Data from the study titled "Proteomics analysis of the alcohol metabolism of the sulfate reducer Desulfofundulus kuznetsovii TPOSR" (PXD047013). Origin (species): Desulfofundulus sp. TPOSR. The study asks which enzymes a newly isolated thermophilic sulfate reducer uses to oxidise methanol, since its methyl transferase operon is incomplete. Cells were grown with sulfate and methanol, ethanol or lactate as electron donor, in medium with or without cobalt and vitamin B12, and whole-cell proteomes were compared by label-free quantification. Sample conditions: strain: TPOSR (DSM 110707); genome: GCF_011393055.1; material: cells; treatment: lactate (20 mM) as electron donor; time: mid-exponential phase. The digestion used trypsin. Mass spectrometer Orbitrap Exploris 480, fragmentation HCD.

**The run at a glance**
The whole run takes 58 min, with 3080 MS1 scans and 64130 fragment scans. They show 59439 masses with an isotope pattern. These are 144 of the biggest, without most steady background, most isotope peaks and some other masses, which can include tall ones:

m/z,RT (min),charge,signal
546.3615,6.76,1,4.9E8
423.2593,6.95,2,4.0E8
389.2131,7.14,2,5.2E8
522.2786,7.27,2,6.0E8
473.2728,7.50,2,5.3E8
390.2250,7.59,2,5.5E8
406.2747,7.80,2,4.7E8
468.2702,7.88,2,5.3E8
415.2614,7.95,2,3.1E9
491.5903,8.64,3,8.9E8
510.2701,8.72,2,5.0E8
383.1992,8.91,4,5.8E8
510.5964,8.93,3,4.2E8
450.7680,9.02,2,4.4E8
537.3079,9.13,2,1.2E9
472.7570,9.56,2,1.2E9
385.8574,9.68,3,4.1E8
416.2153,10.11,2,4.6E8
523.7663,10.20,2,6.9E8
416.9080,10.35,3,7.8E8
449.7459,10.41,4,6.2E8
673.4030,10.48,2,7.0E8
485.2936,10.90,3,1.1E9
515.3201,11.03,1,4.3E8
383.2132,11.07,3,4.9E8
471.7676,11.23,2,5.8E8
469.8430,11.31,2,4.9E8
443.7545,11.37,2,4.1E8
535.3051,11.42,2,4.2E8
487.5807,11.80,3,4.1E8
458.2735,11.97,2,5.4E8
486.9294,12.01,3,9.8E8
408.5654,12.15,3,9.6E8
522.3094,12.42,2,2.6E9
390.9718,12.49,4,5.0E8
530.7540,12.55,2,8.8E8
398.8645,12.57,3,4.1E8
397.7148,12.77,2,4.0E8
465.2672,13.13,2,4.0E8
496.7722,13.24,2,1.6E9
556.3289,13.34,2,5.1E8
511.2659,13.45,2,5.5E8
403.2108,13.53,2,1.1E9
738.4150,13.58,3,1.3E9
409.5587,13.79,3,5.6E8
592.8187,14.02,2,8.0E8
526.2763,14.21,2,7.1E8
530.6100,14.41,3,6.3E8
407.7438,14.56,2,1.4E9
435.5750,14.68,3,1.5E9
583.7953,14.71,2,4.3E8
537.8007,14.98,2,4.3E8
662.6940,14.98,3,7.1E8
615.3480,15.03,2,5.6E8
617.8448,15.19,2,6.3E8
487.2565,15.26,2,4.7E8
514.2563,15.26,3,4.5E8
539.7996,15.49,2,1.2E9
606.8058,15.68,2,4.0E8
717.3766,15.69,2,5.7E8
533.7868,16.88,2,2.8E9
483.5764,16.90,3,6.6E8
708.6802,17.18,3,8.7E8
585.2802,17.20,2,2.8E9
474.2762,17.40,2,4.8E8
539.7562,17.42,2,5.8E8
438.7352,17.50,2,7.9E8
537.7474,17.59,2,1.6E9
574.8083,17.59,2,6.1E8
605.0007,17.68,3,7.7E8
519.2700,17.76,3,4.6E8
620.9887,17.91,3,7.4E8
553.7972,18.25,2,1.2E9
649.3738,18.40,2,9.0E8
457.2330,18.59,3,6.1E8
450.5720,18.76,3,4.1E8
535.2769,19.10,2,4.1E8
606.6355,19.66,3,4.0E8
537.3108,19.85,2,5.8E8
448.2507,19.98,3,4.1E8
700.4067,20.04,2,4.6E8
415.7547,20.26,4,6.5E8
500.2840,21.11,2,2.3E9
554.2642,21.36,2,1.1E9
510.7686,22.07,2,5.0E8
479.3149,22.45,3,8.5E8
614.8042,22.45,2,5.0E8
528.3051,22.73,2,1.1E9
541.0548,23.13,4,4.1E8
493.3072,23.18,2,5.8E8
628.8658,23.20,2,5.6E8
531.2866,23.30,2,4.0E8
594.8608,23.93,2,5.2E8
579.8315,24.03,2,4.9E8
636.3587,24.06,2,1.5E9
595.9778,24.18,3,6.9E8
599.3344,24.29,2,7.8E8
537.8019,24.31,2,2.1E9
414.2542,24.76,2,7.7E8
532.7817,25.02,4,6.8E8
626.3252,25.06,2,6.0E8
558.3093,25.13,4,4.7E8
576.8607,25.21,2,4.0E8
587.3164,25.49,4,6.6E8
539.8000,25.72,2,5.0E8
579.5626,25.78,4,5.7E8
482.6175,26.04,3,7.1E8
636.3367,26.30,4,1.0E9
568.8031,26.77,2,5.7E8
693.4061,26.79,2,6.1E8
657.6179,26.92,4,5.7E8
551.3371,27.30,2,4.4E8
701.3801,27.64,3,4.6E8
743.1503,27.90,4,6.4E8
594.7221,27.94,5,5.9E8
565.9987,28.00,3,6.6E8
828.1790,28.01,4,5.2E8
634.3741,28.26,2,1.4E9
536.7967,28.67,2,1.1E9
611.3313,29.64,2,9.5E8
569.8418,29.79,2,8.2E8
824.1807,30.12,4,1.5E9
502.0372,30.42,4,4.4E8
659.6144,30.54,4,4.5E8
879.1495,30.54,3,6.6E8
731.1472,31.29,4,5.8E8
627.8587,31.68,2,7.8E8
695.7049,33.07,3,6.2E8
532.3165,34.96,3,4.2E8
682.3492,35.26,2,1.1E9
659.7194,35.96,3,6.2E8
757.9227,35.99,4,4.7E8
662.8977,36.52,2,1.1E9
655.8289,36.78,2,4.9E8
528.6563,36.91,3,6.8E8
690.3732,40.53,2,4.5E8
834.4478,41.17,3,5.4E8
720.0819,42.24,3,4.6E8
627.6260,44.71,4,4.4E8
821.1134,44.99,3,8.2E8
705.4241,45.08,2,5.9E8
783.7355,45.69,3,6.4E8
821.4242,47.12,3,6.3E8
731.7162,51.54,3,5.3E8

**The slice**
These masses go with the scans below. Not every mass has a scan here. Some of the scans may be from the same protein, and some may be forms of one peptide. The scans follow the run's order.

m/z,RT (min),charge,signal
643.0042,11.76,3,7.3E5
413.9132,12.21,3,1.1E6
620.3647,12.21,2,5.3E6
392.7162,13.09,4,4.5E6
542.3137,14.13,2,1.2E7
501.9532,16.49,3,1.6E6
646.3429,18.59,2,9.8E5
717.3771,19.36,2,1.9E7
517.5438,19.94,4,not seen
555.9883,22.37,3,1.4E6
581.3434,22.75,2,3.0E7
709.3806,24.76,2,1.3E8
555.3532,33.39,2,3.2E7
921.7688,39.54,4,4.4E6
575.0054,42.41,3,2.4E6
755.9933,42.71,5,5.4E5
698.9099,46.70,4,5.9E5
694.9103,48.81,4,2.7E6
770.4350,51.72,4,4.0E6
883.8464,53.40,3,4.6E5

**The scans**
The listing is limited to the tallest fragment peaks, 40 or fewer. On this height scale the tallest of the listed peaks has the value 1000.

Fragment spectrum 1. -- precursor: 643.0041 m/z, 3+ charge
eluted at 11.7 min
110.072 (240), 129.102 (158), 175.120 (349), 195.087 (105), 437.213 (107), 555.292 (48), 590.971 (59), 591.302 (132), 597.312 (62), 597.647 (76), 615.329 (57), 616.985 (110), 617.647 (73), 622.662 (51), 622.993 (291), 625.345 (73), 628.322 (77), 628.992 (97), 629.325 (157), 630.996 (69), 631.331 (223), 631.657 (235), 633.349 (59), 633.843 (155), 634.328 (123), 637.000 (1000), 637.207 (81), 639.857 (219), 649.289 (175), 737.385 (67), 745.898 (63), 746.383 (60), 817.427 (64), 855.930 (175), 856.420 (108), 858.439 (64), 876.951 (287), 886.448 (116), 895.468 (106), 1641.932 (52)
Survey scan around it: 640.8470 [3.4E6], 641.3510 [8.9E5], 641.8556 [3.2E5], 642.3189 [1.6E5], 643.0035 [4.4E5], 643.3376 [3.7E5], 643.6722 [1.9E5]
Explained peaks: H immonium at 110.07; y1 at 175.12; b2 at 195.09; b4 at 437.21; y14^3 at 597.31; y14^3 M+1 at 597.65; y9-17^2 at 631.33; prec-18^3 at 637.00; y9^2 at 639.86; b6 at 649.29; y11-17^2 at 737.39; y11^2 at 745.90; y13-17^2 at 858.44; b14^2 at 876.95; y14-18^2 at 886.45; y14^2 at 895.47
Possible peptides:
1) HGLEPDTRREEIYRR (good, 85%)
2) anything else (speculative, 15%)

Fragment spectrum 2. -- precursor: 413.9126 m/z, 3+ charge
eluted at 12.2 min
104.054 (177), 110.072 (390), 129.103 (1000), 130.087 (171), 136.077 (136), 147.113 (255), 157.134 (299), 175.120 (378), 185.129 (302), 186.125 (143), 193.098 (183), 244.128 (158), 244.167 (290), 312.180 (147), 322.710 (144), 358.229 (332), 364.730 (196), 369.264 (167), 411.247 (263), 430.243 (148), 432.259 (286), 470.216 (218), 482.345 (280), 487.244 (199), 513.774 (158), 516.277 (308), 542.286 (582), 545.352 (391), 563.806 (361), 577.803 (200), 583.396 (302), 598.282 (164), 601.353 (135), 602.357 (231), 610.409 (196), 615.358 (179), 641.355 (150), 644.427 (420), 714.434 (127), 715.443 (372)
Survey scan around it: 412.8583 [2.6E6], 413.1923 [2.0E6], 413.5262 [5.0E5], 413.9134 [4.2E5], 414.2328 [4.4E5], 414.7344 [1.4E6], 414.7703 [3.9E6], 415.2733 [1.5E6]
Explained peaks: y1-18 at 129.10; y1-17 at 130.09; y1 at 147.11; y2-18 at 186.13; b3 at 369.26; b8^2 at 411.25; b4 at 482.35; y5 at 516.28; b6 at 610.41
Possible peptides:
1) RIVLAGNPNTGK (firm, 99%)

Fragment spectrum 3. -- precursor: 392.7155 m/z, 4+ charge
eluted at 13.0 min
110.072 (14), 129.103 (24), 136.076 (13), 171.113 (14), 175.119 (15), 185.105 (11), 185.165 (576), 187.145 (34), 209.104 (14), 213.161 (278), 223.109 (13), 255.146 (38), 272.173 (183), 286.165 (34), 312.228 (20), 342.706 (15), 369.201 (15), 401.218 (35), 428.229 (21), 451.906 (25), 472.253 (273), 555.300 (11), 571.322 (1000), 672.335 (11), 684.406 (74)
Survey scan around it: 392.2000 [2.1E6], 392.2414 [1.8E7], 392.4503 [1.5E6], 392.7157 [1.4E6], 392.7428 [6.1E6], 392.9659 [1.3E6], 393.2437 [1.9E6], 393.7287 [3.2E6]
Explained peaks: H immonium at 110.07; Y immonium at 136.08; y1 at 175.12; y3^2 at 185.11; a2 at 187.15; y3 at 369.20; y11^3 at 428.23; y12^3 at 451.91; y5 at 555.30
Possible peptides:
1) TLAHALKYDSVHGR (good, 90%)

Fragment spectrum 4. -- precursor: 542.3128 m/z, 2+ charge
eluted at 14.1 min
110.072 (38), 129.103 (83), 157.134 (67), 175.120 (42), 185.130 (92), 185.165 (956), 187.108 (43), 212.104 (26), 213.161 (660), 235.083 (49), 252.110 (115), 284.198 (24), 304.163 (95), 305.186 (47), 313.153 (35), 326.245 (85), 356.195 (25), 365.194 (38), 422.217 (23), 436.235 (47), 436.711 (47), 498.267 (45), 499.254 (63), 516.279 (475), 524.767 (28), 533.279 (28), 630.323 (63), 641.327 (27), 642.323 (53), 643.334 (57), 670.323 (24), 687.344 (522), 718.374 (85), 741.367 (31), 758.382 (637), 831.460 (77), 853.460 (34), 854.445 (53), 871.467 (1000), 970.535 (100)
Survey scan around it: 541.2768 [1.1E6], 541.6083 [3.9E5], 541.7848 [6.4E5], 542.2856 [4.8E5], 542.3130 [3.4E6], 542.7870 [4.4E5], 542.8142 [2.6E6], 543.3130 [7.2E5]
Compared with scan 2, the neutral mass is about 156.10 Da lighter. Shared peaks include that scan's y5. Shifted by that mass: scan 2's b3 to 213.16 (b2 here), b4 to 326.25 (b3 here).
Explained peaks: y1-18 at 129.10; internal LA-28 at 157.13; internal LA at 185.13; a2 at 185.17; y2-17 at 187.11; internal NP at 212.10; b2 at 213.16; internal VLA at 284.20; y3 at 305.19; internal PNT at 313.15; b3 at 326.25; internal LAGN at 356.20; y9^2 at 436.24; y5-18 at 498.27; y5-17 at 499.25; y5 at 516.28; y6 at 630.32; y7-17 at 670.32; y7 at 687.34; y8 at 758.38; y9-18 at 853.46; y9-17 at 854.45; y9 at 871.47; y10 at 970.54
Possible peptides:
1) IVLAGNPNTGK (firm, 99%)

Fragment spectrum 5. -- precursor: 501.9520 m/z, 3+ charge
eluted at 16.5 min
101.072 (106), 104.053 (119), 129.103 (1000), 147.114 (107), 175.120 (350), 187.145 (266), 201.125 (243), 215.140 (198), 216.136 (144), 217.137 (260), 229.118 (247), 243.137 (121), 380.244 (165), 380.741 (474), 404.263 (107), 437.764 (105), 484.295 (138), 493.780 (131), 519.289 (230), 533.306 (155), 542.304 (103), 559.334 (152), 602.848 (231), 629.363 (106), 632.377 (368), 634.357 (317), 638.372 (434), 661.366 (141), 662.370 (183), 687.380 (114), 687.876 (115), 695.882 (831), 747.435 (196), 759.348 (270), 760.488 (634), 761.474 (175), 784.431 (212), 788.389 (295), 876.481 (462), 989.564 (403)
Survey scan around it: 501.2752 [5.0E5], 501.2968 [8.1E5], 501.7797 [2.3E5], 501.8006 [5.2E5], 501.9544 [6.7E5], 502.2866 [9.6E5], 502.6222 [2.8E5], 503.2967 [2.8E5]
Explained peaks: no ion series assigned
Possible peptides: unidentified

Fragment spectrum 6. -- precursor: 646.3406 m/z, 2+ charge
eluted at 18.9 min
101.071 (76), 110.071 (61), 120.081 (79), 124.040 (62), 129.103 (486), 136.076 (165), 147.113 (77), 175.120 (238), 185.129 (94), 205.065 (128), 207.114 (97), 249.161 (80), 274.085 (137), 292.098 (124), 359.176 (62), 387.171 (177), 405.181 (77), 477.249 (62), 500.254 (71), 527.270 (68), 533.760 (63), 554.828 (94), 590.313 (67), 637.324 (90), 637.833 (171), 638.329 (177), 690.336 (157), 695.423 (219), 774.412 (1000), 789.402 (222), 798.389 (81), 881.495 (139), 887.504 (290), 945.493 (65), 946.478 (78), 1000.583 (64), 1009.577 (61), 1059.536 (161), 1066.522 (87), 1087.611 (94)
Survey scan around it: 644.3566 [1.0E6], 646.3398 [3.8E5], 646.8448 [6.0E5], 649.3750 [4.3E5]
Explained peaks: y1 at 175.12; b2 at 205.07; b3-18 at 274.09; b3 at 292.10; b4-18 at 387.17; b4 at 405.18; b5-18 at 500.25; prec-17^2 at 637.83; prec-17^2 M+1 at 638.33; y8 at 774.41; y9 at 887.50; y10 at 1000.58; y11 at 1087.61
Possible peptides:
1) GM[Oxidation]SIIPTTTGAAR (good, 90%)

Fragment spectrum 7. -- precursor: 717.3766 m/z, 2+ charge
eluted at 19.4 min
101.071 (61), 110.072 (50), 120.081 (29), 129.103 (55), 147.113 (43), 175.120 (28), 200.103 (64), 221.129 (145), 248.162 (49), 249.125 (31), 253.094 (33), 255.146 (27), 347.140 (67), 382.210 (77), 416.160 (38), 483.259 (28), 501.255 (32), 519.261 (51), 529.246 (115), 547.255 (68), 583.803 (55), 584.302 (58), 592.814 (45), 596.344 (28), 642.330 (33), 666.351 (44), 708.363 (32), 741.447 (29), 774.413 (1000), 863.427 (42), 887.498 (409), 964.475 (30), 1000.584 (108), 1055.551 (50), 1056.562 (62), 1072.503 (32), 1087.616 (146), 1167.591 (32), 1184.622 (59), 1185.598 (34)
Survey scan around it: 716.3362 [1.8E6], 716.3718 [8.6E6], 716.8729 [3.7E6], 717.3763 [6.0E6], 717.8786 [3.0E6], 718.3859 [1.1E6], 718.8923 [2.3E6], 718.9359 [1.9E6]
Against scan 6, the neutral mass is about 142.07 Da heavier. Recurring here: scan 6's y1, y8, y9, y10 and y11. Moved by the same mass: scan 6's b2 to 347.14 (b4 here), b4 to 547.26 (b6 here).
Explained peaks: y1 at 175.12; b3 at 200.10; b4 at 347.14; b5-18 at 416.16; b6-64 at 483.26; a6 at 519.26; b6-18 at 529.25; b6 at 547.26; b7-64 at 596.34; b7-18 at 642.33; y8 at 774.41; y9 at 887.50; y10 at 1000.58; y11 at 1087.62
Possible peptides:
1) AAGM[Oxidation]SIIPTTTGAAR (good, 90%)

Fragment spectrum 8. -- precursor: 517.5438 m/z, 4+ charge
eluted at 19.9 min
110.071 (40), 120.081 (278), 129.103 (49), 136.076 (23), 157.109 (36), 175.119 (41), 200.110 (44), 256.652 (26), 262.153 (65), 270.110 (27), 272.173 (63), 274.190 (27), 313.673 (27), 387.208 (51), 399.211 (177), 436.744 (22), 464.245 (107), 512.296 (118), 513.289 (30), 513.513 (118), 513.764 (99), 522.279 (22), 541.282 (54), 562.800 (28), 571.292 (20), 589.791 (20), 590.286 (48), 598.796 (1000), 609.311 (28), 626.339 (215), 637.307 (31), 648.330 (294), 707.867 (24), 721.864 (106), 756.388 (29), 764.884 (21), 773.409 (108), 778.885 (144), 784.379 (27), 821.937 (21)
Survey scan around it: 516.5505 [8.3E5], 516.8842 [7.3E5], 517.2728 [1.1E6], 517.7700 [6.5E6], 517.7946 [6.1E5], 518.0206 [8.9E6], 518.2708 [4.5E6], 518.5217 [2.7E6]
Explained peaks: H immonium at 110.07; Y immonium at 136.08; y1-18 at 157.11; y1 at 175.12; y2 at 262.15; prec-17^4 at 513.29
Possible peptides:
1) ASLRYPEIQVVAVNHKSR (tentative, 60%)
2) anything else (tentative, 40%)
Likely co-fragmented peptide: RPPGREAYPGDVFNLHSR (4+), giving y3 at 399.21; y4 at 512.30; y5 at 626.34; y6 at 773.41

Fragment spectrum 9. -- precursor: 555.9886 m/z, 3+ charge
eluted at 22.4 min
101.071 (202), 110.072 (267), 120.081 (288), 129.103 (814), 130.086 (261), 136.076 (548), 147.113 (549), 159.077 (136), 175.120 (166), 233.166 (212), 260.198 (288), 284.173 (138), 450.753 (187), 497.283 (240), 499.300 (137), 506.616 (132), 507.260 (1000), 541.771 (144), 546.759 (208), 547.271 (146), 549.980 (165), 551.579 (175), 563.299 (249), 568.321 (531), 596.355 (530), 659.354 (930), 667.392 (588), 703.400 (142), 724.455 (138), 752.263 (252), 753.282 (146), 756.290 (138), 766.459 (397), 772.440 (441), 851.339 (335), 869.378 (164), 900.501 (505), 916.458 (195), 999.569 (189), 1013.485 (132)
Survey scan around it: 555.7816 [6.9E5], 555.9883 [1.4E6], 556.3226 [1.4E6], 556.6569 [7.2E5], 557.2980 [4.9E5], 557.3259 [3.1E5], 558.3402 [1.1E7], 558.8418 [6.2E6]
Explained peaks: Q immonium at 101.07; H immonium at 110.07; y1-18 at 129.10; y1-17 at 130.09; Y immonium at 136.08; y1 at 147.11; y2 at 284.17; b7^2 at 450.75; y4 at 497.28; prec-18^3 at 549.98; y5 at 568.32; b5 at 659.35; y6 at 667.39; y7 at 766.46; b6 at 772.44; b7 at 900.50; b8 at 999.57
Possible peptides:
1) LRYPEIQVVAVNHK (firm, 99%)

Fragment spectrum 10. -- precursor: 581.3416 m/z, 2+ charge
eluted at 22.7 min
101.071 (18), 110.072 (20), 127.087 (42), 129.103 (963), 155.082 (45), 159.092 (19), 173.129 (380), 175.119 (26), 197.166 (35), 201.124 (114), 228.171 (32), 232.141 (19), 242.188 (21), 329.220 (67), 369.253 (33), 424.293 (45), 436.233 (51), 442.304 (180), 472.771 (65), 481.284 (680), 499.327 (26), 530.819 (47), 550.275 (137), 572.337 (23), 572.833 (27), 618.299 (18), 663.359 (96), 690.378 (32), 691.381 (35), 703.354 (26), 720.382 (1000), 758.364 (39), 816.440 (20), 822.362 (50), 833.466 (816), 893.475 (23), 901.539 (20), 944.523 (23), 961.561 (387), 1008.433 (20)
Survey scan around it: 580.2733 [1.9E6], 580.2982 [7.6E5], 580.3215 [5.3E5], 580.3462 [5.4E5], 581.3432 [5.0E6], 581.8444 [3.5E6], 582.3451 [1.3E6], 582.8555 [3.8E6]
Explained peaks: a2 at 173.13; y1 at 175.12; b2 at 201.12; internal VK at 228.17; y2 at 232.14; internal KI at 242.19; b3 at 329.22; b4-18 at 424.29; y4 at 436.23; b4 at 442.30; y9-17^2 at 472.77; y9^2 at 481.28; b5 at 499.33; y10^2 at 530.82; y5 at 550.28; prec-18^2 at 572.34; prec-17^2 at 572.83; y6 at 663.36; y7-17 at 703.35; y7 at 720.38; y8-17 at 816.44; y8 at 833.47; y9 at 961.56
Possible peptides:
1) TVKIGINGFGR (firm, 99%)

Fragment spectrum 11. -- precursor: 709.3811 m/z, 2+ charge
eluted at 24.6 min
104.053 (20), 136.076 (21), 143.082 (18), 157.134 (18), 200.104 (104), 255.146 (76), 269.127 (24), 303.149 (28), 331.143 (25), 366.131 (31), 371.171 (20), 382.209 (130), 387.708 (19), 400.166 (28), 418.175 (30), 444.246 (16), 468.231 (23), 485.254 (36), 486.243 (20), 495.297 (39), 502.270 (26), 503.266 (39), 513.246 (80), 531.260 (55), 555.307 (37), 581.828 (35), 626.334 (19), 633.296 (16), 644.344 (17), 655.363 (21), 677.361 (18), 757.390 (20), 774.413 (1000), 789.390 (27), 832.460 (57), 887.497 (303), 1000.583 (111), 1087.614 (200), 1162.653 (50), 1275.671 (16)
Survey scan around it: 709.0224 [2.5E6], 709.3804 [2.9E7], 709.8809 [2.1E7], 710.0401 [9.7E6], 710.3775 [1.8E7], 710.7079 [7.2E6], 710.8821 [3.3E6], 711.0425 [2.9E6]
Against scan 7, this peptide measures about 15.99 Da lighter. The peaks in common include scan 7's b3, y8, y9, y10 and y11. Moved by the same mass: that scan's b4 to 331.14, b6 to 531.26.
Explained peaks: M immonium at 104.05; b2 at 143.08; b3 at 200.10; a4 at 303.15; b4 at 331.14; y8^2 at 387.71; b5-18 at 400.17; b5 at 418.18; y9^2 at 444.25; a6 at 503.27; b6-18 at 513.25; b6 at 531.26; b7-18 at 626.33; b7 at 644.34; y7 at 677.36; y8-17 at 757.39; y8 at 774.41; y9 at 887.50; y10 at 1000.58; y11 at 1087.61; y13 at 1275.67
Possible peptides:
1) AAGMSIIPTTTGAAR (firm, 99%)

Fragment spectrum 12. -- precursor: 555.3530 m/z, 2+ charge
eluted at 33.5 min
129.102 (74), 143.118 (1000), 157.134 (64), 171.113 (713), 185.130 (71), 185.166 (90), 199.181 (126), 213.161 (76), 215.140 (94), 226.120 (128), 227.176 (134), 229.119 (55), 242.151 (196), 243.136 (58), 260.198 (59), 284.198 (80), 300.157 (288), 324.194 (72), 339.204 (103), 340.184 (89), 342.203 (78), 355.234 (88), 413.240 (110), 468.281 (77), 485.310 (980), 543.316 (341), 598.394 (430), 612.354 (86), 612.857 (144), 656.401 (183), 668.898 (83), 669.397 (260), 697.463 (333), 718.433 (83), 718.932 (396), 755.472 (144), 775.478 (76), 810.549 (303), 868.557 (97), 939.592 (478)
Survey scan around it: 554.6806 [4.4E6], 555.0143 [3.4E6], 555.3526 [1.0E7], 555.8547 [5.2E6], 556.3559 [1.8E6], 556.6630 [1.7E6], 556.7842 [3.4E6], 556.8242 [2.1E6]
Explained peaks: y1-18 at 129.10; a2 at 143.12; b2 at 171.11; internal LV-28 at 185.17; internal LV at 213.16; internal EL-28 at 215.14; internal PQ at 226.12; internal VE at 229.12; internal QL at 242.15; internal EL at 243.14; y2 at 260.20; b3 at 300.16; internal VEL-18 at 324.19; internal LPQ at 339.20; internal VEL at 342.20; b4 at 413.24; y4-17 at 468.28; y4 at 485.31; y5 at 598.39; y6 at 697.46; y7 at 810.55; y8 at 939.59
Possible peptides:
1) AVELVLPQLK (firm, 99%)

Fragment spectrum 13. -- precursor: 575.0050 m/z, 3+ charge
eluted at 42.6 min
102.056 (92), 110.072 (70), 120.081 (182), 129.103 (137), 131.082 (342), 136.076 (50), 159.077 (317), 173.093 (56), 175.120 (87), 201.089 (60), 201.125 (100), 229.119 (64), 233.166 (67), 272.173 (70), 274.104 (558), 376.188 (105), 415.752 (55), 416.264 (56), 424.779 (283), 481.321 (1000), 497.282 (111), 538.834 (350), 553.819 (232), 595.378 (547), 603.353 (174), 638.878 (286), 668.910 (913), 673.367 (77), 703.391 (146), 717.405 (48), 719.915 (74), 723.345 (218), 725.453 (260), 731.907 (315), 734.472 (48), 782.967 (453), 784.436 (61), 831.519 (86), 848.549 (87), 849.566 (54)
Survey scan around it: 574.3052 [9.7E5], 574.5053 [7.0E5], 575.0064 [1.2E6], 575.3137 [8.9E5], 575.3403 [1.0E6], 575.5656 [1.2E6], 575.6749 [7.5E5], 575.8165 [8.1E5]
Explained peaks: F immonium at 120.08; a2 at 131.08; b2 at 159.08; y1 at 175.12; internal DL-28 at 201.13; internal DL at 229.12; y2 at 272.17; b3 at 274.10; internal DLF at 376.19; y7-17^2 at 416.26; y7^2 at 424.78; y8^2 at 481.32; y9^2 at 538.83; y10^2 at 595.38; y11^2 at 668.91; y12^2 at 725.45; y6-17 at 734.47; y13^2 at 782.97; y7-17 at 831.52; y7 at 848.55
Possible peptides:
1) SADLFIDLPPLRLPR (firm, 99%)

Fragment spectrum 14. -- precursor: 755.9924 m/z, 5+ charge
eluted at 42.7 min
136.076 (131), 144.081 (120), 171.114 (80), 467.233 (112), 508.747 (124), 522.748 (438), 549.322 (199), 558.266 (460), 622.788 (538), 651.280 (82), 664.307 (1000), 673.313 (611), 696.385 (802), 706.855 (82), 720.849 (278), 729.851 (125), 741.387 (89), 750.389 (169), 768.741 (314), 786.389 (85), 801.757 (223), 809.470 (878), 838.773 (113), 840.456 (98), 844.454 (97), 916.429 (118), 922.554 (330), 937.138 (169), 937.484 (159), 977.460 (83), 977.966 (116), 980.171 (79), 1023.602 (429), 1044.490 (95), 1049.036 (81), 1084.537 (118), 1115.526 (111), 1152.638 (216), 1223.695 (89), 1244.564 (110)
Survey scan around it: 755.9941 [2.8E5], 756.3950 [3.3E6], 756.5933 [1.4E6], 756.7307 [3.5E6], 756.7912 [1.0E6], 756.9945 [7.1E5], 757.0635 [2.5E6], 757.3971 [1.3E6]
Explained peaks: no ion series assigned
Possible peptides: no reliable match
A peptide near this m/z would explain some peaks: VALGHHADDQAETILFNFLR (3+), giving b2 at 171.11; y5 at 696.39; y6 at 809.47; b9 at 916.43; y7 at 922.55; y8 at 1023.60; b10 at 1044.49; b11 at 1115.53; y9 at 1152.64; b12 at 1244.56

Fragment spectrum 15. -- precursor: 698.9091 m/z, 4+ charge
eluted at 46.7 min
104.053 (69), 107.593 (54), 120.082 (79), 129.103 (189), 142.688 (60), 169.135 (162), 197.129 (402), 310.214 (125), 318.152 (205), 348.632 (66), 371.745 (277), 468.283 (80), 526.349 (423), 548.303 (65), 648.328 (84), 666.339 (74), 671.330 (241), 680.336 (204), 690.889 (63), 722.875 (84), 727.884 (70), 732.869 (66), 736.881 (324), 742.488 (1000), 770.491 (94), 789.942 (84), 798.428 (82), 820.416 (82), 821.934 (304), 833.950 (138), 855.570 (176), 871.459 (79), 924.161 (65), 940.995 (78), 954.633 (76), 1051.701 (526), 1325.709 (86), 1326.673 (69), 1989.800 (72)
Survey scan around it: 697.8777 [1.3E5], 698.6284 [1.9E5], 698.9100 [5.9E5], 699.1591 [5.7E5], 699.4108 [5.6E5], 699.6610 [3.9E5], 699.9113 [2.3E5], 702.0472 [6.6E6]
Explained peaks: M immonium at 104.05; y1-18 at 129.10; internal VP-28 at 169.14; internal VP at 197.13; internal PVI at 310.21; b3 at 318.15; y7^2 at 371.75; internal PTVAV at 468.28; y10^2 at 526.35; b12-18^2 at 671.33; b12^2 at 680.34; b13-18^2 at 727.88; b13^2 at 736.88; y7 at 742.49; b15^2 at 821.93; y8 at 855.57; b16^2 at 871.46; y9 at 954.63; y10 at 1051.70
Possible peptides:
1) M[Oxidation]GIEVDVDRLSQLLGVPVIPTVAVKK (good, 90%)

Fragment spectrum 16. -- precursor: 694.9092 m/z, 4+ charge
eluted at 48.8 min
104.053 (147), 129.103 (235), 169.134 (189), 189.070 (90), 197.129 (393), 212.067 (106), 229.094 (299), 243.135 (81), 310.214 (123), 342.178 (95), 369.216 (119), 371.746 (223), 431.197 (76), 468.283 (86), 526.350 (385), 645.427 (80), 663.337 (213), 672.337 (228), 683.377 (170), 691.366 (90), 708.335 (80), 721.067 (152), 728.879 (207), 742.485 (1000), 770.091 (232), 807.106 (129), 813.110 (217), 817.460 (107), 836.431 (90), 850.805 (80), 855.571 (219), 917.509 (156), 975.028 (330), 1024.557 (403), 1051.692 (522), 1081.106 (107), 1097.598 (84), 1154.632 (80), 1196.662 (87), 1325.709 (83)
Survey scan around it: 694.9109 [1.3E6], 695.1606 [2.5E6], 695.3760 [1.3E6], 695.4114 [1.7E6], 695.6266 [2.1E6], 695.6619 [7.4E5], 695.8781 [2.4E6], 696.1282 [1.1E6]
Relative to scan 15, this peptide measures about 16.00 Da lighter. The peaks in common include that scan's y7, y7^2, y8, y10 and y10^2. Shifted by that mass, divided by the ion's charge: that scan's b12^2 to 672.34, b13^2 to 728.88.
Explained peaks: M immonium at 104.05; y1-18 at 129.10; internal VP-28 at 169.13; b2 at 189.07; internal VP at 197.13; internal IE at 243.14; internal PVI at 310.21; internal PTVA at 369.22; y7^2 at 371.75; b4 at 431.20; internal PTVAV at 468.28; y10^2 at 526.35; y6 at 645.43; b12-18^2 at 663.34; b12^2 at 672.34; b13^2 at 728.88; y7 at 742.49; y8 at 855.57; y10 at 1051.69
Possible peptides:
1) MGIEVDVDRLSQLLGVPVIPTVAVKK (good, 90%)

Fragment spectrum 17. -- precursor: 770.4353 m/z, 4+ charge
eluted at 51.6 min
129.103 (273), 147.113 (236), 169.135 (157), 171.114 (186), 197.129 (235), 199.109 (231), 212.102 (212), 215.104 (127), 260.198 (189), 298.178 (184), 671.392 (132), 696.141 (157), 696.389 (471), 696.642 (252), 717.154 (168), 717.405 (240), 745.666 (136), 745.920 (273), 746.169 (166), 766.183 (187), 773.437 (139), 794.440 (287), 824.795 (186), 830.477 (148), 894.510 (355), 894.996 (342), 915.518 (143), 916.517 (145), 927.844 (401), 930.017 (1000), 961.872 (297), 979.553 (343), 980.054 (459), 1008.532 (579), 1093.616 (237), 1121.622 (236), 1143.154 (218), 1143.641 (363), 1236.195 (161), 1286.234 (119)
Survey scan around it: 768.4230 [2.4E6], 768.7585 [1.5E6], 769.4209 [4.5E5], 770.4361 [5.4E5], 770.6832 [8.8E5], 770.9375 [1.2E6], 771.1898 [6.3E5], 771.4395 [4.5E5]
Explained peaks: y1-18 at 129.10; y1 at 147.11; a2 at 169.14; b2 at 197.13; y2 at 260.20; b3 at 298.18; y26^4 at 696.14; y26^4 M+1 at 696.39; y26^4 M+2 at 696.64; y28^4 at 745.67; y28^4 M+1 at 745.92; y28^4 M+2 at 746.17; prec-17^4 at 766.18; b8 at 794.44; y26^3 at 927.84; y20^2 at 1093.62; y23^2 at 1236.20
Possible peptides:
1) VPTPNVSVVD[Methyl]FVAQLSRPVTVEEVNGALK (speculative, 15%)
2) VPTPNVSVVDFVAQLSRPVTVE[Methyl]EVNGALK (speculative, 10%)
3) VPTPNVSVVDFVAQLSRPVTVEE[Methyl]VNGALK (speculative, 10%)
4) VPTPNVSVVDFVAQLSR[Methyl]PVTVEEVNGALK (speculative, 5%)
5) anything else (tentative, 60%)
These differ only in where the modification sits.

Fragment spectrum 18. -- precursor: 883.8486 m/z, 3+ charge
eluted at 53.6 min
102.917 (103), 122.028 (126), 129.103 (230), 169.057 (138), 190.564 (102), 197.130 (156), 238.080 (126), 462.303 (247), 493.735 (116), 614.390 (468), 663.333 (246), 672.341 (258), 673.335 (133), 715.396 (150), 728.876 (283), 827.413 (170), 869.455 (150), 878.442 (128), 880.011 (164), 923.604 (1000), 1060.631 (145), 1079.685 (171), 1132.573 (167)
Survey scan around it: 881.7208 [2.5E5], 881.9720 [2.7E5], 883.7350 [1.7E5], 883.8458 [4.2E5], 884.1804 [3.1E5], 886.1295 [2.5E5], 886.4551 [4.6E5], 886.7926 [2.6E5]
Explained peaks: y1-18 at 129.10; internal VP at 197.13; y9^2 at 462.30; y6 at 614.39; b12-18^2 at 663.33; b12^2 at 672.34; b13^2 at 728.88; y9 at 923.60; y11 at 1079.69
Possible peptides:
1) MGIEVDVDRLSQLLGVPVIPTVAVK at M+1 (tentative, 60%)
2) anything else (tentative, 40%)

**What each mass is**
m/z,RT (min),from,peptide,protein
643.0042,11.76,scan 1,HGLEPDTRREEIYRR,Ferrous iron transport protein B (A0A1M6J5A2)
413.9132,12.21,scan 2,RIVLAGNPNTGK,Ferrous iron transport protein B (A0A1M6J5A2)
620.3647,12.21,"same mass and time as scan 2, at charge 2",RIVLAGNPNTGK,Ferrous iron transport protein B (A0A1M6J5A2)
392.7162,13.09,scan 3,TLAHALKYDSVHGR,Glyceraldehyde-3-phosphate dehydrogenase (A0A1M6C463)
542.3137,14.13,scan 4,IVLAGNPNTGK,Ferrous iron transport protein B (A0A1M6J5A2)
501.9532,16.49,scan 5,unlabelled,-
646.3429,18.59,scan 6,GM[Oxidation]SIIPTTTGAAR,Glyceraldehyde-3-phosphate dehydrogenase (A0A1M6C463)
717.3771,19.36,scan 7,AAGM[Oxidation]SIIPTTTGAAR,Glyceraldehyde-3-phosphate dehydrogenase (A0A1M6C463)
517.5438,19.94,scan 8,ASLRYPEIQVVAVNHKSR (uncertain),"Glyceraldehyde-3-phosphate dehydrogenase (A0A1M6C463), if the peptide is right"
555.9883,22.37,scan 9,LRYPEIQVVAVNHK,Glyceraldehyde-3-phosphate dehydrogenase (A0A1M6C463)
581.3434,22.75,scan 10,TVKIGINGFGR,Glyceraldehyde-3-phosphate dehydrogenase (A0A1M6C463)
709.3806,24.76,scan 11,AAGMSIIPTTTGAAR,Glyceraldehyde-3-phosphate dehydrogenase (A0A1M6C463)
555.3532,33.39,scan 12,AVELVLPQLK,Glyceraldehyde-3-phosphate dehydrogenase (A0A1M6C463)
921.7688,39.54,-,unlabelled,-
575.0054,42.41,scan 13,SADLFIDLPPLRLPR,Ferrous iron transport protein B (A0A1M6J5A2)
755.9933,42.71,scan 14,unlabelled,-
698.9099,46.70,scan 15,M[Oxidation]GIEVDVDRLSQLLGVPVIPTVAVKK,Ferrous iron transport protein B (A0A1M6J5A2)
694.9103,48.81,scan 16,MGIEVDVDRLSQLLGVPVIPTVAVKK,Ferrous iron transport protein B (A0A1M6J5A2)
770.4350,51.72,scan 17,VPTPNVSVVD[Methyl]FVAQLSRPVTVEEVNGALK (only a guess),"Glyceraldehyde-3-phosphate dehydrogenase (A0A1M6C463), if the peptide is right"
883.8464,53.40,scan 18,MGIEVDVDRLSQLLGVPVIPTVAVK at M+1 (uncertain),"Ferrous iron transport protein B (A0A1M6J5A2), if the peptide is right"

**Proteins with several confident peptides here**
- Scans 1, 2, 4, 13, 15 and 16: 5 peptides of Ferrous iron transport protein B (SAMN02745219_02510, A0A1M6J5A2, Desulfofundulus thermosubterraneus). These scans cover residues 19-30, 132-157, 210-224 and 461-475 of its 658 residues. Scan 18 may belong here too.
- Scans 3, 6, 7, 9, 10, 11 and 12: 6 peptides of Glyceraldehyde-3-phosphate dehydrogenase (SAMN02745219_00590, A0A1M6C463, Desulfofundulus thermosubterraneus). These scans cover residues 2-12, 22-35, 48-61 and 208-232 of its 343 residues. Scans 8 and 17 may belong here too.